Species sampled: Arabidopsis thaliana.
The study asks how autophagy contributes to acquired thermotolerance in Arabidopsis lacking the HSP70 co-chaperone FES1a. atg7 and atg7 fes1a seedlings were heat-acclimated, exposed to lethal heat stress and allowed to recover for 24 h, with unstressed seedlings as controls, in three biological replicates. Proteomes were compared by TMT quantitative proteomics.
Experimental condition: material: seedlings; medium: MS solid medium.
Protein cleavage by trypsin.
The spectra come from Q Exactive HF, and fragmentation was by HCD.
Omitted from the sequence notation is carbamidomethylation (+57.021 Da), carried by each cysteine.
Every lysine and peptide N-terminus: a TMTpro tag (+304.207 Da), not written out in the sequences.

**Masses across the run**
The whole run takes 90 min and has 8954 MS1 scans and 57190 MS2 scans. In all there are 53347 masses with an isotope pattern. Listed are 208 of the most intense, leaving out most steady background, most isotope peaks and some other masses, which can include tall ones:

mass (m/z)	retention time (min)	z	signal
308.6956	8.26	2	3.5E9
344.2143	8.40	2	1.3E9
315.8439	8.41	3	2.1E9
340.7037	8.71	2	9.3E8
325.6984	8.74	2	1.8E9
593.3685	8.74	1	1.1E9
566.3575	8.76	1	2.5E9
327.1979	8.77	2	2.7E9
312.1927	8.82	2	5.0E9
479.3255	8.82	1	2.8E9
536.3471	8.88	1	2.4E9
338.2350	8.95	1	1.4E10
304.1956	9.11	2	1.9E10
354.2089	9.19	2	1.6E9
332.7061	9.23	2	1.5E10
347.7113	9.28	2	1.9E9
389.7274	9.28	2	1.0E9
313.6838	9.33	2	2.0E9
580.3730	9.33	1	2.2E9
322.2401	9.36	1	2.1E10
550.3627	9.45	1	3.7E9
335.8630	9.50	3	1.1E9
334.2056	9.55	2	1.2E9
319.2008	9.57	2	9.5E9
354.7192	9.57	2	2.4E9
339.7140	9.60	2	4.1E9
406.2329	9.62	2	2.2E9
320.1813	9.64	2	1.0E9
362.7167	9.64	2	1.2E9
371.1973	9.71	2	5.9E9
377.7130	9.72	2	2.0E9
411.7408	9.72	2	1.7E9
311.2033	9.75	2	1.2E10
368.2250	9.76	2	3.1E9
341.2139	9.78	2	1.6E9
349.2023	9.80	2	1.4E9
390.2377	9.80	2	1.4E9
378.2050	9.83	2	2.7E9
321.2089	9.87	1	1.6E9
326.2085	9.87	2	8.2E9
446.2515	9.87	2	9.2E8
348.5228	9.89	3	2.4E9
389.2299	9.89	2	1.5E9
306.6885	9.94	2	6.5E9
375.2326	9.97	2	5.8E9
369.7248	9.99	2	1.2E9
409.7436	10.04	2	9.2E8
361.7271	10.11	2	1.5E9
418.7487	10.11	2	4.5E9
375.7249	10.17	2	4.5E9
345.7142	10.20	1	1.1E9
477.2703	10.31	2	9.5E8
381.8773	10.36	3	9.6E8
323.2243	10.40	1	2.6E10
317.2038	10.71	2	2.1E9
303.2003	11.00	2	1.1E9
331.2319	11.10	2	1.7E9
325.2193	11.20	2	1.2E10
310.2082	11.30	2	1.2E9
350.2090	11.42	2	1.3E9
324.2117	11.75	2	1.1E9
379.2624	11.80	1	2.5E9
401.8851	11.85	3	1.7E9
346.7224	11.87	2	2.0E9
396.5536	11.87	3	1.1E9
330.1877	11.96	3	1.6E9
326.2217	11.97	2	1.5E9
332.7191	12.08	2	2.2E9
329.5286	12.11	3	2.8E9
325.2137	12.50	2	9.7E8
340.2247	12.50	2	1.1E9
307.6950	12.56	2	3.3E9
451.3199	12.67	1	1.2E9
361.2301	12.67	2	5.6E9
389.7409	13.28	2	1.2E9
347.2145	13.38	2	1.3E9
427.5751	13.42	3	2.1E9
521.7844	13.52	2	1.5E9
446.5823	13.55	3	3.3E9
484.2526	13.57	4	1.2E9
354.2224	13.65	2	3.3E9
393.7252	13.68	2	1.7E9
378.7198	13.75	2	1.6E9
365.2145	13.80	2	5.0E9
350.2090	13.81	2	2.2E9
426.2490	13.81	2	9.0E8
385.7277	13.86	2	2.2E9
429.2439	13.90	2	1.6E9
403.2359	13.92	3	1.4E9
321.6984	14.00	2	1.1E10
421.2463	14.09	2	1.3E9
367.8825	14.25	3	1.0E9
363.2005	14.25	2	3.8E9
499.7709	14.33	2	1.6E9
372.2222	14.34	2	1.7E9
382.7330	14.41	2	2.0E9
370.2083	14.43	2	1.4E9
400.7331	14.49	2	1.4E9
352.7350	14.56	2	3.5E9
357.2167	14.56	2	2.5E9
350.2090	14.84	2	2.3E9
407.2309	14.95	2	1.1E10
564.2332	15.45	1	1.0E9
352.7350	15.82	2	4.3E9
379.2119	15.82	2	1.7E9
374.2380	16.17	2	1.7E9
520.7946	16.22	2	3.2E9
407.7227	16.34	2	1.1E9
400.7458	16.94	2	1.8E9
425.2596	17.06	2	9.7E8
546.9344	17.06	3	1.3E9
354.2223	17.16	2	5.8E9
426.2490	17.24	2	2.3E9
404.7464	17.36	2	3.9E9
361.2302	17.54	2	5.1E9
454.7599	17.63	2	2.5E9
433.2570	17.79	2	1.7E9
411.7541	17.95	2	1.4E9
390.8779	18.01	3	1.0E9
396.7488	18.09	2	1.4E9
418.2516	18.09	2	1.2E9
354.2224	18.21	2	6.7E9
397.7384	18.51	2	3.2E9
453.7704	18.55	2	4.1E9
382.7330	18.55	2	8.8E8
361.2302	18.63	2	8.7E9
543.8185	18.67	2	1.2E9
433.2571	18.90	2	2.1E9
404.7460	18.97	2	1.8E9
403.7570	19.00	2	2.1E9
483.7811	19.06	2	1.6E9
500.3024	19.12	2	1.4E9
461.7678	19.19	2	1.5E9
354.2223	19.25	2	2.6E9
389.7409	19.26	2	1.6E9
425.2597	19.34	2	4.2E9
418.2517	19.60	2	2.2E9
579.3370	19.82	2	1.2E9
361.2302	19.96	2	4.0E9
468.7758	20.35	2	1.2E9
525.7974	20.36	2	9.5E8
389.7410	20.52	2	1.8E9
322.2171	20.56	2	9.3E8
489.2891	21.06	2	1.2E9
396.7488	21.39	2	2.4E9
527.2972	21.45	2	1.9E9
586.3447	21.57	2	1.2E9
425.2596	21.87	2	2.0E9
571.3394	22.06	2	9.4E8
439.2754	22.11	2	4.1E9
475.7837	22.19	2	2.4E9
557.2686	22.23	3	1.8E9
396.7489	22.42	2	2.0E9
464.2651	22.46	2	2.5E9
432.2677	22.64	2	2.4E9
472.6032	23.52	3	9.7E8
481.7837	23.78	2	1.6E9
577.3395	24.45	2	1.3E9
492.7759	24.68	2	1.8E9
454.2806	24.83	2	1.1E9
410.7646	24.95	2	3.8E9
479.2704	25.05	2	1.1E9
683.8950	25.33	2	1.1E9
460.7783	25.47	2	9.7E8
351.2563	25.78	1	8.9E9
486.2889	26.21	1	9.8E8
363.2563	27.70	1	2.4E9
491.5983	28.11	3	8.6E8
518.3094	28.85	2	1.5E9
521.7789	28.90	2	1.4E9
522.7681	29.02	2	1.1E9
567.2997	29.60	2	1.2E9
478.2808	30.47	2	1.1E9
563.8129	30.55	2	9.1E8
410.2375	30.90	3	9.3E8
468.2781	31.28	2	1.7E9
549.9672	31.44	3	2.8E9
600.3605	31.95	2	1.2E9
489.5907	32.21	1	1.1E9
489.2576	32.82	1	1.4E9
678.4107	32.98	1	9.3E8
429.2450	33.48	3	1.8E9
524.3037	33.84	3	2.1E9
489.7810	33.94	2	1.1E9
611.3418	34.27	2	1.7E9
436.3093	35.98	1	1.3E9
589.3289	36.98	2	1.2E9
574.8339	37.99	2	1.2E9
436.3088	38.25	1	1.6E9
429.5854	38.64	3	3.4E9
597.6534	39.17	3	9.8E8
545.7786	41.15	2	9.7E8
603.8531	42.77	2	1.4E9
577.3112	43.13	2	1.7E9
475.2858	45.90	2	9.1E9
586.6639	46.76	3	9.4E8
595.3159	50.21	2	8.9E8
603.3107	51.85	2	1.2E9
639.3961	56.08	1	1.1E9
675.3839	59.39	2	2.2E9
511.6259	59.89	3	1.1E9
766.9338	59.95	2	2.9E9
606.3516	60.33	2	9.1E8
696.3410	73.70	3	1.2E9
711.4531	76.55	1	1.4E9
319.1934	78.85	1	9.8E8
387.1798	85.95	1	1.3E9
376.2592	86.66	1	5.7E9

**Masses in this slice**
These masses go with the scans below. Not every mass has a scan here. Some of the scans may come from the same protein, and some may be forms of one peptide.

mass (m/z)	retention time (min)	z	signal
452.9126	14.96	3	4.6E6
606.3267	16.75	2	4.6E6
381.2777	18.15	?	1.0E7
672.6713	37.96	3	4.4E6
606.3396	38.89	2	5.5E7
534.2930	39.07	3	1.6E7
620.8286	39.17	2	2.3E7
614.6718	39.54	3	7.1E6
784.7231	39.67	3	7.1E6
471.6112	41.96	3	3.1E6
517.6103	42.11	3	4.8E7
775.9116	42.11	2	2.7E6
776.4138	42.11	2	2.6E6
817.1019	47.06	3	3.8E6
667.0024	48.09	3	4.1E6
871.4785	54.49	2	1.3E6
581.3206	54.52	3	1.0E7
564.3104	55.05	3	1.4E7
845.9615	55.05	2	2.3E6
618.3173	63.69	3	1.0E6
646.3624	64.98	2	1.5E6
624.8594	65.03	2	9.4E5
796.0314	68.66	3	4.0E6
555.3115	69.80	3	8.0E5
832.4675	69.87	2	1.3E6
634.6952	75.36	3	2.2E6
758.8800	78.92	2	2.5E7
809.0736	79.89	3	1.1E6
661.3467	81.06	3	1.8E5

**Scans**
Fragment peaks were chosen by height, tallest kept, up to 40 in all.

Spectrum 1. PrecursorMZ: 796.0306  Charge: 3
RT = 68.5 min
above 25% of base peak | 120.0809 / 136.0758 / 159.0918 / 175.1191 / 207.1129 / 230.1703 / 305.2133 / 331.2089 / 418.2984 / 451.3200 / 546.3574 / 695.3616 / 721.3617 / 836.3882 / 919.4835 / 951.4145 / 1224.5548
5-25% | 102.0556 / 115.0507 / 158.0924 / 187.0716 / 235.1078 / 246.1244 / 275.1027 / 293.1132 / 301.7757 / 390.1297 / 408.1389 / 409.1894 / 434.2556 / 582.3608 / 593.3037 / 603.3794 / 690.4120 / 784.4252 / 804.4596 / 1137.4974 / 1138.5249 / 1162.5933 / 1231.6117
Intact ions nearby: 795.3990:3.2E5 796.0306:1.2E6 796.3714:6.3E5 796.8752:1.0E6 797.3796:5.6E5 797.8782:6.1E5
Best match: LQGSGGDGGESWDDGAFDGVR (99%)
Protein: Jacalin-related lectin 20 (JAL20, O80998)
Matched peaks: 175.1191 (y1); 331.2089 (y3); 593.3037 (y5); 721.3617 (y7); 836.3882 (y8); 951.4145 (y9); 1137.4974 (y10); 418.2984 (b1); 546.3574 (b2); 603.3794 (b3); 690.4120 (b4); 804.4596 (b6); 919.4835 (b7); 158.0924 (y1-17); 115.0507 (internal GG); 187.0716 (internal GE); 102.0556 (imm. E); 120.0809 (imm. F); 159.0918 (imm. W); 305.2133 (whole tag)

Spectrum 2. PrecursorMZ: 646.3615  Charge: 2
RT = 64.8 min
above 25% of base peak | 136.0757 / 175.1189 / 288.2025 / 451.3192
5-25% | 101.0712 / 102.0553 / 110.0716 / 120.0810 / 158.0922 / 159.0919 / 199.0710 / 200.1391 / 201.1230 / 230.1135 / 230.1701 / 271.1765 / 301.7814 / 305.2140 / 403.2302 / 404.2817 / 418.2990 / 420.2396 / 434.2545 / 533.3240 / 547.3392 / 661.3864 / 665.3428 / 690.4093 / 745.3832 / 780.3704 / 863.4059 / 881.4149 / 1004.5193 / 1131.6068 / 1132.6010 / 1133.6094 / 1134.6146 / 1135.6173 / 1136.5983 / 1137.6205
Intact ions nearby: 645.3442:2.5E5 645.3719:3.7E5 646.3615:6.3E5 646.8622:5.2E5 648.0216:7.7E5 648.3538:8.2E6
Best match: LENLDDLR (90%)
Protein: E3 ubiquitin-protein ligase UPL4 (UPL4, Q9LYZ7)
Matched peaks: 175.1189 (y1); 288.2025 (y2); 403.2302 (y3); 745.3832 (y6); 418.2990 (b1); 547.3392 (b2); 661.3864 (b3); 1004.5193 (b6); 158.0922 (y1-17); 271.1765 (y2-17); 102.0553 (imm. E); 305.2140 (whole tag)

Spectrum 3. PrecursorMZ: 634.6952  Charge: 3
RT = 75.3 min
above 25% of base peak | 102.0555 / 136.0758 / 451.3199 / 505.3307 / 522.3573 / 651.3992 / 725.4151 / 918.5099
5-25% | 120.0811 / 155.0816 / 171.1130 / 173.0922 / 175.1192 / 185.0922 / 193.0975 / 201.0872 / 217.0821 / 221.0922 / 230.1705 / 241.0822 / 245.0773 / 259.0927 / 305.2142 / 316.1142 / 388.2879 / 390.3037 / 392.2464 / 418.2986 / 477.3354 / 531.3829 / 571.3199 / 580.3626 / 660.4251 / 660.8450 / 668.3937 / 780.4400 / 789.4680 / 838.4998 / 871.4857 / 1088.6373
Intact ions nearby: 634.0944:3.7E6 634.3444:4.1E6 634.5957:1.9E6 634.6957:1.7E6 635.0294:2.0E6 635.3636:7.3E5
Best match: IIEEEIGYAEK (99%)
Protein: AT5g05990/K18J17_19 (At5g05990, Q9FI87)
Matched peaks: 451.3199 (y1); 580.3626 (y2); 651.3992 (y3); 871.4857 (y5); 418.2986 (b1); 531.3829 (b2); 660.4251 (b3); 789.4680 (b4); 918.5099 (b5); 390.3037 (a1); 171.1130 (internal IG); 173.0922 (internal AE-28); 193.0975 (internal GY-28); 201.0872 (internal AE); 221.0922 (internal GY); 241.0822 (internal EE-18); 259.0927 (internal EE); 102.0555 (imm. E); 136.0758 (imm. Y); 305.2142 (whole tag)
Apparently also in the isolation window: SIYGLTTDEAVVAEEEAK, 4+, precursor 634.09. Ions: 505.3307 (b2); 522.3573 (y2); 668.3937 (b3); 725.4151 (b4); 780.4400 (y4); 838.4998 (b5)

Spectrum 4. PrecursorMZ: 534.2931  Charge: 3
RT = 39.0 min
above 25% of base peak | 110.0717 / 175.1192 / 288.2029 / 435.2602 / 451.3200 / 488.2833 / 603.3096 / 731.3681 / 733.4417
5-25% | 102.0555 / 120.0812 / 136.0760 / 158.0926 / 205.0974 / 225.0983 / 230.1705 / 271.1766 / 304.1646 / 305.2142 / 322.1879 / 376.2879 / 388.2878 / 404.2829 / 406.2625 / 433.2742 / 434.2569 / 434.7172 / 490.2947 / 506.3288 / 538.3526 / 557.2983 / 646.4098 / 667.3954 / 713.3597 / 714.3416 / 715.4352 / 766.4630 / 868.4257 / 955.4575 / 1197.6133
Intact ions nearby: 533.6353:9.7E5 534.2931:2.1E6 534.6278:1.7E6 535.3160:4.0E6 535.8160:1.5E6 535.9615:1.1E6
Best match: VELSHQDAELR (99%)
Protein: Ubiquitin C-terminal hydrolase 13 (UBP13, Q84WU2)
Matched peaks: 175.1192 (y1); 288.2029 (y2); 488.2833 (y4); 603.3096 (y5); 731.3681 (y6); 868.4257 (y7); 434.7172 (y7^2); 955.4575 (y8); 404.2829 (b1); 646.4098 (b3); 733.4417 (b4); 557.2983 (b7^2); 158.0926 (y1-17); 271.1766 (y2-17); 713.3597 (y6-18); 714.3416 (y6-17); 715.4352 (b4-18); 376.2879 (a1); 225.0983 (internal SH); 102.0555 (imm. E); 110.0717 (imm. H); 305.2142 (whole tag)

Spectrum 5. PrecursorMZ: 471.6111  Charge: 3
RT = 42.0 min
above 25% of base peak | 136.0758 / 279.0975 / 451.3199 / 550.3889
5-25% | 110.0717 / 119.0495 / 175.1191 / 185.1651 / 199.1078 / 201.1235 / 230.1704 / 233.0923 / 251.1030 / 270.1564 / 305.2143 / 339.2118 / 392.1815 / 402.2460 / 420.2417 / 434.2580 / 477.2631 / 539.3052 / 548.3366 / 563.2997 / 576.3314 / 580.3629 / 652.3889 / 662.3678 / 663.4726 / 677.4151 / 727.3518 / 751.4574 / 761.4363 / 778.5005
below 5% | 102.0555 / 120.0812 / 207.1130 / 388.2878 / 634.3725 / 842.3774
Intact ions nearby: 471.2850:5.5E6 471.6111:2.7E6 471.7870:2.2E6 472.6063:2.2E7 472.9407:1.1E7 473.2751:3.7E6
Best match: EEVVIHNIR (99%)
Protein: Ubiquitin C-terminal hydrolase 12 (UBP12, Q9FPT1)
Matched peaks: 175.1191 (y1); 402.2460 (y3); 539.3052 (y4); 270.1564 (y4^2); 652.3889 (y5); 751.4574 (y6); 434.2580 (b1); 563.2997 (b2); 662.3678 (b3); 761.4363 (b4); 634.3725 (a3); 102.0555 (imm. E); 110.0717 (imm. H); 305.2143 (whole tag)

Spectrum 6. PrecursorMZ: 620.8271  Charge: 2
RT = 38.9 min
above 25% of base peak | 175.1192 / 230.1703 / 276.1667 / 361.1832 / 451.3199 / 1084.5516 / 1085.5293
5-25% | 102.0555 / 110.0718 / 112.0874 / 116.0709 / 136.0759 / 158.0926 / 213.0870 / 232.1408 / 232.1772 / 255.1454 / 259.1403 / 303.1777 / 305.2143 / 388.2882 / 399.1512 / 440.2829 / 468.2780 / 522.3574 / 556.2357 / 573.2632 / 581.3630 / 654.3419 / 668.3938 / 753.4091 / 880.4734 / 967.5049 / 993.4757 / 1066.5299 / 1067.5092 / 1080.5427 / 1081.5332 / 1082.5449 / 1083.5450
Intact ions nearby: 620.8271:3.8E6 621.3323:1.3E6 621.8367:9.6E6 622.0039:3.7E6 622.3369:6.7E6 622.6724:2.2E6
Best match: YLSPDADR (98%)
Protein: Ubiquitin C-terminal hydrolase 12 (UBP12, Q9FPT1)
Matched peaks: 175.1192 (y1); 361.1832 (y3); 573.2632 (y5); 468.2780 (b1); 581.3630 (b2); 668.3938 (b3); 880.4734 (b5); 1066.5299 (b7); 158.0926 (y1-17); 556.2357 (y5-17); 440.2829 (a1); 399.1512 (internal PDAD); 112.0874 (imm. R-17); 136.0759 (imm. Y); 305.2143 (whole tag)

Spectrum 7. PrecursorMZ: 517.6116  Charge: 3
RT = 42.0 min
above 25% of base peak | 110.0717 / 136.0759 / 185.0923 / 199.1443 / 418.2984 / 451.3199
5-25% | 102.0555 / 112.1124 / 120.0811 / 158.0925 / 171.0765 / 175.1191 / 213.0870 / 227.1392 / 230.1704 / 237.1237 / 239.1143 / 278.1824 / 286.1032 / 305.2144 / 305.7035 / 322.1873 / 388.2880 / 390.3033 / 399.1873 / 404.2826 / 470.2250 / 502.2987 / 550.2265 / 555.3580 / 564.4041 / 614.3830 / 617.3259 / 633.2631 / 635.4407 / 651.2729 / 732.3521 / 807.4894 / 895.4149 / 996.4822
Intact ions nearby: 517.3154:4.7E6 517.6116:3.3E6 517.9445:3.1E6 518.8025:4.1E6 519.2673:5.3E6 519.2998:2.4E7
Best match: LHTYDDVVER (99%)
Protein: Ubiquitin C-terminal hydrolase 13 (UBP13, Q84WU2)
Matched peaks: 175.1191 (y1); 502.2987 (y4); 617.3259 (y5); 732.3521 (y6); 895.4149 (y7); 418.2984 (b1); 555.3580 (b2); 278.1824 (b2^2); 158.0925 (y1-17); 390.3033 (a1); 102.0555 (imm. E); 110.0717 (imm. H); 136.0759 (imm. Y); 305.2144 (whole tag)

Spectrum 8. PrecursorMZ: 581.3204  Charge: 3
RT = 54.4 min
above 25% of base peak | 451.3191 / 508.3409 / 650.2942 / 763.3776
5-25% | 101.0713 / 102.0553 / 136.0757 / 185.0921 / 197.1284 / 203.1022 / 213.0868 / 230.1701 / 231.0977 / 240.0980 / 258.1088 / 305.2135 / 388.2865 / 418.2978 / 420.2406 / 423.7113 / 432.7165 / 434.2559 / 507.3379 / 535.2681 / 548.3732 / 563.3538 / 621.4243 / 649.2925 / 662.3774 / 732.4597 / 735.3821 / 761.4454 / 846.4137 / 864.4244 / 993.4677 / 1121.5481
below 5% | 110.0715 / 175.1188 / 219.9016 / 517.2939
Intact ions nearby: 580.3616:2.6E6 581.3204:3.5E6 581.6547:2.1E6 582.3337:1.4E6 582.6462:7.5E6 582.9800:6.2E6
Best match: DDDITEQIGK (99%)
Protein: Ubiquitin C-terminal hydrolase 13 (UBP13, Q84WU2)
Matched peaks: 451.3191 (y1); 508.3409 (y2); 621.4243 (y3); 420.2406 (b1); 535.2681 (b2); 650.2942 (b3); 763.3776 (b4); 864.4244 (b5); 993.4677 (b6); 732.4597 (y4-17); 846.4137 (b5-18); 735.3821 (a4); 203.1022 (internal TE-28); 213.0868 (internal TE-18); 231.0977 (internal TE); 240.0980 (internal EQ-18); 258.1088 (internal EQ); 101.0713 (imm. Q); 102.0553 (imm. E); 305.2135 (whole tag)

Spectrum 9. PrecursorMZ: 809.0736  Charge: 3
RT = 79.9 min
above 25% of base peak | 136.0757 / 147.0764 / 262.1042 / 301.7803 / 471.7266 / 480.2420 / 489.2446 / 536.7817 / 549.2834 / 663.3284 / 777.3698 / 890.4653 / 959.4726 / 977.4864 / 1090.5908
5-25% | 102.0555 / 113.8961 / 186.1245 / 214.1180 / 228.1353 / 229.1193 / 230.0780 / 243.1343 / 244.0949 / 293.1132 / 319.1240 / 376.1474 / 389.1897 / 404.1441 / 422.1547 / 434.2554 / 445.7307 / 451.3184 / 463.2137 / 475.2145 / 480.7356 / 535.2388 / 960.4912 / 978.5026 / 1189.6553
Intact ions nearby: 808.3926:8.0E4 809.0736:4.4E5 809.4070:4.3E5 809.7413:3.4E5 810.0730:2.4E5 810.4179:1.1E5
Best match: EDNNLSLVEYELINVGGDQ (99%)
Protein: Uncharacterized protein At4g28440 (At4g28440, O49453)
Matched peaks: 147.0764 (y1); 262.1042 (y2); 319.1240 (y3); 376.1474 (y4); 475.2145 (y5); 434.2554 (b1); 549.2834 (b2); 663.3284 (b3); 777.3698 (b4); 890.4653 (b5); 977.4864 (b6); 1189.6553 (b8); 244.0949 (y2-18); 959.4726 (b6-18); 186.1245 (internal NV-28); 214.1180 (internal NV); 228.1353 (internal NL); 229.1193 (internal VE); 230.0780 (internal DN); 243.1343 (internal EL); 293.1132 (internal EY); 404.1441 (internal EYE-18); 422.1547 (internal EYE); 535.2388 (internal EYEL); 102.0555 (imm. E); 136.0757 (imm. Y)

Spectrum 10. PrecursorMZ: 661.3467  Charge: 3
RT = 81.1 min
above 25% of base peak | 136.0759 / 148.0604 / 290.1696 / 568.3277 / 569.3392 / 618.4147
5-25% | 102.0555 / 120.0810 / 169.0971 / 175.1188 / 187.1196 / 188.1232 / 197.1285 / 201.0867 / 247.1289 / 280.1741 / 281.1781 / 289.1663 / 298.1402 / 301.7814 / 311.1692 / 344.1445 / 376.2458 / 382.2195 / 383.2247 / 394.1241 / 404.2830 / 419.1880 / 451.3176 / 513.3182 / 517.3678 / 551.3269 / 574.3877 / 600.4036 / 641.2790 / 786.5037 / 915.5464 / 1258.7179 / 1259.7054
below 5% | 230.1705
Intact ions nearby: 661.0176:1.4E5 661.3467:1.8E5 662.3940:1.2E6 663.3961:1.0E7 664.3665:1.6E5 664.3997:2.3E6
Best match: VLTPAEIDDYLAEVE picked at isotope +1 (99%)
Protein: Proteasome subunit alpha type-2-A (PAB1, O23708) (or a close relative)
Matched peaks: 148.0604 (y1); 247.1289 (y2); 404.2830 (b1); 517.3678 (b2); 618.4147 (b3); 786.5037 (b5); 915.5464 (b6); 600.4036 (b3-18); 298.1402 (internal PAE); 344.1445 (internal IDD); 394.1241 (internal DDY); 641.2790 (internal PAEIDD); 102.0555 (imm. E); 136.0759 (imm. Y)

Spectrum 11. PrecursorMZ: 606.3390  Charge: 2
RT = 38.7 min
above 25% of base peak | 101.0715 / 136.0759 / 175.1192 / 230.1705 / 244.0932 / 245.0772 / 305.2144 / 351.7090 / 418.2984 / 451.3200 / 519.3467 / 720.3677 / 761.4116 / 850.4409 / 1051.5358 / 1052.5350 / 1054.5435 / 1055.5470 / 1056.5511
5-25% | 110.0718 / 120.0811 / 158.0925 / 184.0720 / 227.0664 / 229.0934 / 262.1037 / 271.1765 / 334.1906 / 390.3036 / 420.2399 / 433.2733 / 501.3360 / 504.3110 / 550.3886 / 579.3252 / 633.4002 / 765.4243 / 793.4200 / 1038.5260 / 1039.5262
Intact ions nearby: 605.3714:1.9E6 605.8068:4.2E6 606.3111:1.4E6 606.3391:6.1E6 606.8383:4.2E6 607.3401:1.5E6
Best match: QAEQYLR (99%)
Protein: Proteasome subunit alpha type-2-A (PAB1, O23708) (or a close relative)
Matched peaks: 175.1192 (y1); 579.3252 (y4); 433.2733 (b1); 504.3110 (b2); 761.4116 (b4); 158.0925 (y1-17); 271.1765 (y2-17); 101.0715 (imm. Q); 136.0759 (imm. Y); 305.2144 (whole tag)

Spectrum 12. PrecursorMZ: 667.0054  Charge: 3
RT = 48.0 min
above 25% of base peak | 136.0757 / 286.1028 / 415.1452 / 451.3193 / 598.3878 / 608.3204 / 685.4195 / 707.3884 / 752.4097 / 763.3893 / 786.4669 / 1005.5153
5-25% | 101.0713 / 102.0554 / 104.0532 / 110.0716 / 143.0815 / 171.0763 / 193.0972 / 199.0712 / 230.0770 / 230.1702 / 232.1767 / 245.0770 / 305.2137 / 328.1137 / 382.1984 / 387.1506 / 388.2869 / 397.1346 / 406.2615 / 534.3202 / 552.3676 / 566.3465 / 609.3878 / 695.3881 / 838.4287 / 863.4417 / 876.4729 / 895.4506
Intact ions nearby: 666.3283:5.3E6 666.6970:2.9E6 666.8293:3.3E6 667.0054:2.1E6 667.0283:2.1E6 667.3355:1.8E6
Best match: SSEVMGYDDTGTK picked at isotope +1 (99%)
Protein: Jacalin-related lectin 20 (JAL20, O80998)
Matched peaks: 451.3193 (y1); 552.3676 (y2); 609.3878 (y3); 608.3204 (b3); 707.3884 (b4); 838.4287 (b5); 895.4506 (b6); 102.0554 (imm. E); 104.0532 (imm. M); 136.0757 (imm. Y); 305.2137 (whole tag)

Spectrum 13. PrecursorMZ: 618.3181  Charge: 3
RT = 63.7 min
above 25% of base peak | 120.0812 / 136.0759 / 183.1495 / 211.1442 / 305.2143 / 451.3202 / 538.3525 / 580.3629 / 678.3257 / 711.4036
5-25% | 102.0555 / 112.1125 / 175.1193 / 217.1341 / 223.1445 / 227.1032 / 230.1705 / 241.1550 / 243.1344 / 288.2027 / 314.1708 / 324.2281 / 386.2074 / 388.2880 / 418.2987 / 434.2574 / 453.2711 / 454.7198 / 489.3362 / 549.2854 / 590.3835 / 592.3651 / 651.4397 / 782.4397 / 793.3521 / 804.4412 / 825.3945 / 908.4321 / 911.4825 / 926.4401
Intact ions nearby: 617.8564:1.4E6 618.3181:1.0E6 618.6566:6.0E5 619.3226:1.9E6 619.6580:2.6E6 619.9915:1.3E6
Best match: EDEFTM(+15.99)ELSK (90%)
Protein: Ubiquitin C-terminal hydrolase 13 (UBP13, Q84WU2)
Matched peaks: 451.3202 (y1); 538.3525 (y2); 651.4397 (y3); 434.2574 (b1); 549.2854 (b2); 678.3257 (b3); 825.3945 (b4); 926.4401 (b5); 908.4321 (b5-18); 102.0555 (imm. E); 120.0812 (imm. F); 305.2143 (whole tag)

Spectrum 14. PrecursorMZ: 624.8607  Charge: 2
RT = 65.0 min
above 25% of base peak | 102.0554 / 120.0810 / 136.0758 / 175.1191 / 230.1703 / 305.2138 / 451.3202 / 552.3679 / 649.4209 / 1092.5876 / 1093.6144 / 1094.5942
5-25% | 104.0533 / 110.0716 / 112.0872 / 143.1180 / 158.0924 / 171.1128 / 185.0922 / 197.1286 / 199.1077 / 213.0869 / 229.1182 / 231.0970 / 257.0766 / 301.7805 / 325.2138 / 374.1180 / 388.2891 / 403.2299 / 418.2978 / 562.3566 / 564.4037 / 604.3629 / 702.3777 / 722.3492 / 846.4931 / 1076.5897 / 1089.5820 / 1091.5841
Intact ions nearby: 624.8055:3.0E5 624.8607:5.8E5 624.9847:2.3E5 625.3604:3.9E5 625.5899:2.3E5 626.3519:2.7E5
Best match: LEGLELDR (75%)
Protein: E3 ubiquitin-protein ligase UPL4 (UPL4, Q9LYZ7), if the peptide is right
Matched peaks: 175.1191 (y1); 403.2299 (y3); 702.3777 (y6); 418.2978 (b1); 604.3629 (b3); 846.4931 (b5); 158.0924 (y1-17); 102.0554 (imm. E); 112.0872 (imm. R-17); 305.2138 (whole tag)

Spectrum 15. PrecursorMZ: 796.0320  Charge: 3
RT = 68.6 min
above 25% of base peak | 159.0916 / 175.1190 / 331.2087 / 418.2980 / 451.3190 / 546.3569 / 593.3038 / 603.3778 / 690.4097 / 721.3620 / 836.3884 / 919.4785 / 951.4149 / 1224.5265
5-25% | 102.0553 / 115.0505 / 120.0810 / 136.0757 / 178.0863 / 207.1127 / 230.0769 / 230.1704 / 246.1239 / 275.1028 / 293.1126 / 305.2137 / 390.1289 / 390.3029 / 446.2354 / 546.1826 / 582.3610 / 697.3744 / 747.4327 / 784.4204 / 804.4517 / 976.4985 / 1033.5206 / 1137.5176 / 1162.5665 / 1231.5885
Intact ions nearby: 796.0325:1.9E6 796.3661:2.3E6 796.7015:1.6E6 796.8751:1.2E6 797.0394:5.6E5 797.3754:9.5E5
The same precursor as scan 1 and at about the same time. The peaks in common include that scan's b6, b7, y1, y3, y5, y7, y8 and y9.
Best match: LQGSGGDGGESWDDGAFDGVR (99%)
Protein: Jacalin-related lectin 20 (JAL20, O80998)
Matched peaks: 175.1190 (y1); 331.2087 (y3); 446.2354 (y4); 593.3038 (y5); 721.3620 (y7); 836.3884 (y8); 951.4149 (y9); 1224.5265 (y11); 418.2980 (b1); 546.3569 (b2); 603.3778 (b3); 690.4097 (b4); 747.4327 (b5); 804.4517 (b6); 919.4785 (b7); 976.4985 (b8); 1033.5206 (b9); 1162.5665 (b10); 1231.5885 (b11-18); 390.3029 (a1); 115.0505 (internal GG); 230.0769 (internal GGD); 102.0553 (imm. E); 120.0810 (imm. F); 159.0916 (imm. W); 305.2137 (whole tag)

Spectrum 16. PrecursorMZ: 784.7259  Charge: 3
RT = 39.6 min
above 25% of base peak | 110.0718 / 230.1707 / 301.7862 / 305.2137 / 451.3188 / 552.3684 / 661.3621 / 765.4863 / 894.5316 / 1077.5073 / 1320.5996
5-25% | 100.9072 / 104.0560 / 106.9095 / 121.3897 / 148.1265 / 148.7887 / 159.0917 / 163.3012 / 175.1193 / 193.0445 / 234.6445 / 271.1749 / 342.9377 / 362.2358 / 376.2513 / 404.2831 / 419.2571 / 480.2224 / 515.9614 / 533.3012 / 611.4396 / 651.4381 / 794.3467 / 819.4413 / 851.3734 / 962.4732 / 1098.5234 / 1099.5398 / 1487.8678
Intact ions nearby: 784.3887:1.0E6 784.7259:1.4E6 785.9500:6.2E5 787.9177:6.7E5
Best match: GGNQWDDGADHENVTK picked at isotope +1 (99%)
Protein: Jacalin-related lectin 20 (JAL20, O80998)
Matched peaks: 451.3188 (y1); 552.3684 (y2); 651.4381 (y3); 765.4863 (y4); 894.5316 (y5); 362.2358 (b1); 419.2571 (b2); 533.3012 (b3); 661.3621 (b4); 962.4732 (b6); 1077.5073 (b7); 1320.5996 (b10); 480.2224 (internal HENV); 110.0718 (imm. H); 159.0917 (imm. W); 305.2137 (whole tag)

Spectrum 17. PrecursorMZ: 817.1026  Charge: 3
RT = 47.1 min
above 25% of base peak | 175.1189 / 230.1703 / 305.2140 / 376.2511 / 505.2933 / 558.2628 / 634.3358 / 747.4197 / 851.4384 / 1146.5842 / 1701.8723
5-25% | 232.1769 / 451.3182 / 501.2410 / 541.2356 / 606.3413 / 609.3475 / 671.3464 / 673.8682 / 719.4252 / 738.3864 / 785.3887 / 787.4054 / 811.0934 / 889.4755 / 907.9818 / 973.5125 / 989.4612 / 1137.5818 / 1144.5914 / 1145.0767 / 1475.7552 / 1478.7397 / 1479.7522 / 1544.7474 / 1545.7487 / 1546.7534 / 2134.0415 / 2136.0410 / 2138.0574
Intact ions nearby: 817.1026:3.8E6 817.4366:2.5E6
Best match: AEEIPEEEKNIGPNDR picked at isotope +1 (99%)
Protein: Ubiquitin C-terminal hydrolase 13 (UBP13, Q84WU2) (or a close relative)
Matched peaks: 175.1189 (y1); 501.2410 (y4); 558.2628 (y5); 671.3464 (y6); 785.3887 (y7); 609.3475 (y8^2); 673.8682 (y9^2); 738.3864 (y10^2); 1701.8723 (y12); 851.4384 (y12^2); 907.9818 (y13^2); 376.2511 (b1); 505.2933 (b2); 634.3358 (b3); 747.4197 (b4); 973.5125 (b6); 889.4755 (b10^2); 1137.5818 (b15^2); 541.2356 (y5-17); 606.3413 (a3); 719.4252 (a4); 811.0934 (precursor-17^3); 305.2140 (whole tag)

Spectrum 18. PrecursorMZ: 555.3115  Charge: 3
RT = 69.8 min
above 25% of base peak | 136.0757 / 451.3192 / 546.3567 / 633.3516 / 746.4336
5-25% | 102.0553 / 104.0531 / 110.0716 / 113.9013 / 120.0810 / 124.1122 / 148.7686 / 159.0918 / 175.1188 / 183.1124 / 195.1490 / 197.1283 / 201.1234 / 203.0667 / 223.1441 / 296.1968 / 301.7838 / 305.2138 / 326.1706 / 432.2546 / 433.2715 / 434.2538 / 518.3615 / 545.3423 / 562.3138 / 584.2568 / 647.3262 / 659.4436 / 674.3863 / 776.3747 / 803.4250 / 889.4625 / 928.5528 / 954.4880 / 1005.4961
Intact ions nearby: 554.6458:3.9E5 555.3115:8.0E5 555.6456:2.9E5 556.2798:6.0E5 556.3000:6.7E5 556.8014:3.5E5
Best match: AGLISDEEISGLR (99%)
Protein: Protein TRIGALACTOSYLDIACYLGLYCEROL 3, chloroplastic (TGD3, Q9AT00)
Matched peaks: 175.1188 (y1); 432.2546 (y4); 545.3423 (y5); 674.3863 (y6); 803.4250 (y7); 1005.4961 (y9); 433.2715 (b2); 546.3567 (b3); 659.4436 (b4); 518.3615 (a3); 102.0553 (imm. E); 305.2138 (whole tag)

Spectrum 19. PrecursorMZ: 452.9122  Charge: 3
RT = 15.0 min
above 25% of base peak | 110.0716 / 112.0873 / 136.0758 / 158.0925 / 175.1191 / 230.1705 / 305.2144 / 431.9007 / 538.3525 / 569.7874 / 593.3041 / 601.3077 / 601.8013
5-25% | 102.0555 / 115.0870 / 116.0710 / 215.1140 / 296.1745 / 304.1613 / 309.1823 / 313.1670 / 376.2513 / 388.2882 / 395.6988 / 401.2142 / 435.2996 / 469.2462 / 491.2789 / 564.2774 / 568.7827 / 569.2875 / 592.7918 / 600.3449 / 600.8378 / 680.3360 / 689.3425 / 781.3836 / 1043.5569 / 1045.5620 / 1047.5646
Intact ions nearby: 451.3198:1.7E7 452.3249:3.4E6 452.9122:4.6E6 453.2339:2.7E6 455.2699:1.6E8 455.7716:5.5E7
Best match: DRTSPTYGR (99%)
Protein: Jacalin-related lectin 20 (JAL20, O80998)
Matched peaks: 175.1191 (y1); 593.3041 (y5); 680.3360 (y6); 781.3836 (y7); 469.2462 (y8^2); 313.1670 (y8^3); 158.0925 (y1-17); 215.1140 (y2-17); 112.0873 (imm. R-17); 136.0758 (imm. Y); 305.2144 (whole tag)

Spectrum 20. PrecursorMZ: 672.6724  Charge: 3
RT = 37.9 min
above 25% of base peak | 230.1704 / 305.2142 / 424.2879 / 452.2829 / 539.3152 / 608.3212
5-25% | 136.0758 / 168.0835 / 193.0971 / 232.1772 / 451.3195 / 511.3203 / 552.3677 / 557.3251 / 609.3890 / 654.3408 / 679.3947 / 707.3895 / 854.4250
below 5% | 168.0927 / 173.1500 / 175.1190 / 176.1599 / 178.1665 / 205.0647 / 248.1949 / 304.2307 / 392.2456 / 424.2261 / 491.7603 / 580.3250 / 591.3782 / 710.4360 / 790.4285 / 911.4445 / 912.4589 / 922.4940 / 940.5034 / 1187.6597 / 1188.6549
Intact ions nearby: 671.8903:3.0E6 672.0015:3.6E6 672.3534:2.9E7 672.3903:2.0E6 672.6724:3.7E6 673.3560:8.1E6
Best match: SSEVM(+15.99)GYDDTGTK picked at isotope +2 (99%)
Protein: Jacalin-related lectin 20 (JAL20, O80998)
Matched peaks: 451.3195 (y1); 552.3677 (y2); 609.3890 (y3); 710.4360 (y4); 392.2456 (b1); 608.3212 (b3); 707.3895 (b4); 854.4250 (b5); 911.4445 (b6); 591.3782 (y3-18); 790.4285 (b5-64); 580.3250 (a3); 679.3947 (a4); 136.0758 (imm. Y); 305.2142 (whole tag)

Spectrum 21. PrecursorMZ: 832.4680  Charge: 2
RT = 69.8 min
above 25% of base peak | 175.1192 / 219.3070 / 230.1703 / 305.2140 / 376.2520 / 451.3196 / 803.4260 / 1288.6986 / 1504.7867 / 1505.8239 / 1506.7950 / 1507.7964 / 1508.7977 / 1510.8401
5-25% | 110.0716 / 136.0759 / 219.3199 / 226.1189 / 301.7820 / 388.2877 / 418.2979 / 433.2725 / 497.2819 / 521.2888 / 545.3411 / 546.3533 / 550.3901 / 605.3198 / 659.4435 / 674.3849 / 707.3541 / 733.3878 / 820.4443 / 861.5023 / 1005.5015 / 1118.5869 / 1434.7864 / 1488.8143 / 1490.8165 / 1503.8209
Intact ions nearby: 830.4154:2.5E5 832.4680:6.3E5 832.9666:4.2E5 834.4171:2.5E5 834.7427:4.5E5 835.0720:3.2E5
The same neutral mass as scan 18, at another charge and at about the same time. The peaks in common include that scan's b2, b3, b4, y1, y5, y6 and y7.
Best match: AGLISDEEISGLR (90%)
Protein: Protein TRIGALACTOSYLDIACYLGLYCEROL 3, chloroplastic (TGD3, Q9AT00)
Matched peaks: 175.1192 (y1); 545.3411 (y5); 674.3849 (y6); 803.4260 (y7); 376.2520 (b1); 433.2725 (b2); 546.3533 (b3); 659.4435 (b4); 861.5023 (b6); 305.2140 (whole tag)

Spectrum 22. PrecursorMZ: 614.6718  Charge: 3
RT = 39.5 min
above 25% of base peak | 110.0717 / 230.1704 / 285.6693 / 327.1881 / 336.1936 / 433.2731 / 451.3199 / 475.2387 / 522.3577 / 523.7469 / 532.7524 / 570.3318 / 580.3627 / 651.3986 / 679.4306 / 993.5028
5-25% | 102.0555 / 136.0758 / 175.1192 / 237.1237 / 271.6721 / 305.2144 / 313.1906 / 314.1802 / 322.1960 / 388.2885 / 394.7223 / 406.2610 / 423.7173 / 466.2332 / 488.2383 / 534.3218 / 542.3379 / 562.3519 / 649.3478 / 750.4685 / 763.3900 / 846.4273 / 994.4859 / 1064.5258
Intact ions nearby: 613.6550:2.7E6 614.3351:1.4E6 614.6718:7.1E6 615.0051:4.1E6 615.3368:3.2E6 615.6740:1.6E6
Best match: QHTYDDVVEK (90%)
Protein: Ubiquitin C-terminal hydrolase 12 (UBP12, Q9FPT1)
Matched peaks: 451.3199 (y1); 580.3627 (y2); 679.4306 (y3); 433.2731 (b1); 570.3318 (b2); 285.6693 (b2^2); 336.1936 (b3^2); 475.2387 (b5^2); 532.7524 (b6^2); 562.3519 (y2-18); 327.1881 (b3-18^2); 466.2332 (b5-18^2); 523.7469 (b6-18^2); 542.3379 (a2); 102.0555 (imm. E); 110.0717 (imm. H); 136.0758 (imm. Y); 305.2144 (whole tag)

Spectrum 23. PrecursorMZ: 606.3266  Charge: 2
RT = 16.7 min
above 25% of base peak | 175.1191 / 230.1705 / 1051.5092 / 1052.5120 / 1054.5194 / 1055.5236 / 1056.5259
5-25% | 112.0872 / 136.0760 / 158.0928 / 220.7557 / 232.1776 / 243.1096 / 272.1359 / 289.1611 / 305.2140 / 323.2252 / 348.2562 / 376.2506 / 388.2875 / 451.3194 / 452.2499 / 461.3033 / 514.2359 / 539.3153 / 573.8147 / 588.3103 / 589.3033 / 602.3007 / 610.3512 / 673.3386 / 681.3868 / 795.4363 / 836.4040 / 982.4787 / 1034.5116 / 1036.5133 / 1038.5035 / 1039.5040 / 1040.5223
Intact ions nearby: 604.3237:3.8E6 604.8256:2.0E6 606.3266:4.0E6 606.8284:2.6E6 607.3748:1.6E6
Best match: AYAANQNR (99%)
Protein: Ubiquitin C-terminal hydrolase 13 (UBP13, Q84WU2) (or a close relative)
Matched peaks: 175.1191 (y1); 289.1611 (y2); 602.3007 (y5); 673.3386 (y6); 836.4040 (y7); 376.2506 (b1); 539.3153 (b2); 610.3512 (b3); 681.3868 (b4); 795.4363 (b5); 158.0928 (y1-17); 272.1359 (y2-17); 514.2359 (y4-17); 348.2562 (a1); 112.0872 (imm. R-17); 136.0760 (imm. Y); 305.2140 (whole tag)

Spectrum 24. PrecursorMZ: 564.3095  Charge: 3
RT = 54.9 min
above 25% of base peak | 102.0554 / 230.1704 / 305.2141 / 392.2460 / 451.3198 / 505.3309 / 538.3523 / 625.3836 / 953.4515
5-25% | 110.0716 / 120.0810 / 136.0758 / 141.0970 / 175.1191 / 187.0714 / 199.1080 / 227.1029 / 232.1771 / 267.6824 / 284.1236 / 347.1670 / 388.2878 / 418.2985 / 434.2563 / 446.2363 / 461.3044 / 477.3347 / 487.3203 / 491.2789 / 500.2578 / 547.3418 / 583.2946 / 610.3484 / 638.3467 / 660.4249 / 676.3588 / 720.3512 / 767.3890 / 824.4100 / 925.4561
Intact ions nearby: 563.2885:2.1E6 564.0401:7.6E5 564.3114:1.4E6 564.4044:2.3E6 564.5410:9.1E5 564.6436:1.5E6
Best match: EGFEGEISSK (99%)
Protein: Proteasome subunit alpha type-2-A (PAB1, O23708) (or a close relative)
Matched peaks: 451.3198 (y1); 538.3523 (y2); 625.3836 (y3); 434.2563 (b1); 491.2789 (b2); 638.3467 (b3); 767.3890 (b4); 824.4100 (b5); 953.4515 (b6); 610.3484 (a3); 925.4561 (a6); 102.0554 (imm. E); 120.0810 (imm. F); 305.2141 (whole tag)

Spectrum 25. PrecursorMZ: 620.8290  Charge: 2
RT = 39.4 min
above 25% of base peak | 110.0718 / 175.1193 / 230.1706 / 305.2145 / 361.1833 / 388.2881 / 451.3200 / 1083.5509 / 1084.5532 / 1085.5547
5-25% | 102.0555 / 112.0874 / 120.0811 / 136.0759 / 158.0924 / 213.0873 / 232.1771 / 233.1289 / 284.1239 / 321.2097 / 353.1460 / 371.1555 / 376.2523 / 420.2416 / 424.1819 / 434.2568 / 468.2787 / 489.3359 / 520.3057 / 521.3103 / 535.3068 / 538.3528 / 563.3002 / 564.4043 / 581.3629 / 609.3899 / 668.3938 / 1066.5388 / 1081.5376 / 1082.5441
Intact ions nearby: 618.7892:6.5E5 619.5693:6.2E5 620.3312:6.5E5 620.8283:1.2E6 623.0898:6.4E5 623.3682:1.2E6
Same precursor as scan 6. The peaks in common include that scan's b1, b2, b3, b7, y1 and y3.
Best match: YLSPDADR (95%)
Protein: Ubiquitin C-terminal hydrolase 12 (UBP12, Q9FPT1)
Matched peaks: 175.1193 (y1); 361.1833 (y3); 468.2787 (b1); 581.3629 (b2); 668.3938 (b3); 1066.5388 (b7); 158.0924 (y1-17); 284.1239 (internal PDA); 371.1555 (internal SPDA); 112.0874 (imm. R-17); 136.0759 (imm. Y); 305.2145 (whole tag)

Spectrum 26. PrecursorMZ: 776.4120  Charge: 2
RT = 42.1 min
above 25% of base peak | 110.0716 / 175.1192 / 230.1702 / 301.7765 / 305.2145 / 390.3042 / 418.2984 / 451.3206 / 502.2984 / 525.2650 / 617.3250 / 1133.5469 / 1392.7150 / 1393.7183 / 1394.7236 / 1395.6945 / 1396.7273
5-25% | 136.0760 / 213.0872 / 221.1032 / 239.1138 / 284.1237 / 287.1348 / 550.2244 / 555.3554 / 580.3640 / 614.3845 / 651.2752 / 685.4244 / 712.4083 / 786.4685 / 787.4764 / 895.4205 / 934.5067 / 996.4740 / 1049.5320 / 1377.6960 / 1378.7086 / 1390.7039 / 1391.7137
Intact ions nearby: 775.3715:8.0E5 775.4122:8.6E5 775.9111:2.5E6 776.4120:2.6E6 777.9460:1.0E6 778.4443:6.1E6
Best match: LHTYDDVVER picked at isotope +1 (99%)
Protein: Ubiquitin C-terminal hydrolase 13 (UBP13, Q84WU2)
Matched peaks: 175.1192 (y1); 502.2984 (y4); 617.3250 (y5); 895.4205 (y7); 996.4740 (y8); 418.2984 (b1); 555.3554 (b2); 934.5067 (b5); 1049.5320 (b6); 525.2650 (b6^2); 287.1348 (y2-17); 390.3042 (a1); 221.1032 (internal HT-18); 239.1138 (internal HT); 110.0716 (imm. H); 136.0760 (imm. Y); 305.2145 (whole tag)

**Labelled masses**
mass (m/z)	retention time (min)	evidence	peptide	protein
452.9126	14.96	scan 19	DRTSPTYGR	JAL20
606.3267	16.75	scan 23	AYAANQNR	UBP13 (or a close relative)
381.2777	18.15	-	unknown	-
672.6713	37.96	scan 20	SSEVM(+15.99)GYDDTGTK picked at isotope +2	JAL20
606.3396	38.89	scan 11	QAEQYLR	PAB1 (or a close relative)
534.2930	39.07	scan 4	VELSHQDAELR	UBP13
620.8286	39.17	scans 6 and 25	YLSPDADR	UBP12
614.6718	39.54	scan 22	QHTYDDVVEK	UBP12
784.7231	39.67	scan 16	GGNQWDDGADHENVTK picked at isotope +1	JAL20
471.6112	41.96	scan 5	EEVVIHNIR	UBP12
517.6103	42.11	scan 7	LHTYDDVVER	UBP13
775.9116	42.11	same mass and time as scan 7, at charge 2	LHTYDDVVER	UBP13
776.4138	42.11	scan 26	LHTYDDVVER picked at isotope +1	UBP13
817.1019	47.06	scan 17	AEEIPEEEKNIGPNDR picked at isotope +1	UBP13 (or a close relative)
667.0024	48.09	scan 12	SSEVMGYDDTGTK picked at isotope +1	JAL20
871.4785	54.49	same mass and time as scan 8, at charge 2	DDDITEQIGK	UBP13
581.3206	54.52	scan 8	DDDITEQIGK	UBP13
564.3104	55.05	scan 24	EGFEGEISSK	PAB1 (or a close relative)
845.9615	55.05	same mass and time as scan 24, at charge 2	EGFEGEISSK	PAB1 (or a close relative)
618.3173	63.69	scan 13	EDEFTM(+15.99)ELSK	UBP13
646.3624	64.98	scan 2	LENLDDLR	UPL4
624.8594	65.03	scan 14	LEGLELDR (uncertain)	UPL4, if the peptide is right
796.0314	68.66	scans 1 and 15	LQGSGGDGGESWDDGAFDGVR	JAL20
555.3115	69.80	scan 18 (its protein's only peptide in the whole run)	AGLISDEEISGLR	TGD3 (rests on one peptide)
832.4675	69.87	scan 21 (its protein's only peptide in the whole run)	AGLISDEEISGLR	TGD3 (rests on one peptide)
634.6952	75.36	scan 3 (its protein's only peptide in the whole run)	IIEEEIGYAEK	AT5g05990/K18J17_19 (Q9FI87) (rests on one peptide)
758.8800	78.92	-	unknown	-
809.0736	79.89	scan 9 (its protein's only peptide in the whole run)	EDNNLSLVEYELINVGGDQ	At4g28440 (rests on one peptide)
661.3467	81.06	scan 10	VLTPAEIDDYLAEVE picked at isotope +1	PAB1 (or a close relative)

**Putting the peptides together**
- Scans 1, 12, 15, 16, 19 and 20: 4 peptides of Jacalin-related lectin 20 (JAL20, O80998). These scans cover residues 12-27, 102-114, 251-259 and 306-326 of its 449 residues.
- Scans 4, 7, 8, 13, 17, 23 and 26: 6 peptides of Ubiquitin C-terminal hydrolase 13 (UBP13, Q84WU2). These scans cover residues 573-582, 813-832, 938-948, 979-994 and 1097-1104 of its 1115 residues. 2 of the peptides could also come from a close relative.
- Scans 5, 6, 22 and 25: 3 peptides of Ubiquitin C-terminal hydrolase 12 (UBP12, Q9FPT1). These scans cover residues 426-433, 824-833 and 913-921 of its 1116 residues.
- Scans 10, 11 and 24: 3 peptides of Proteasome subunit alpha type-2-A (PAB1, O23708). These scans cover residues 93-99, 197-206 and 221-235 of its 235 residues. Each could also come from a close relative.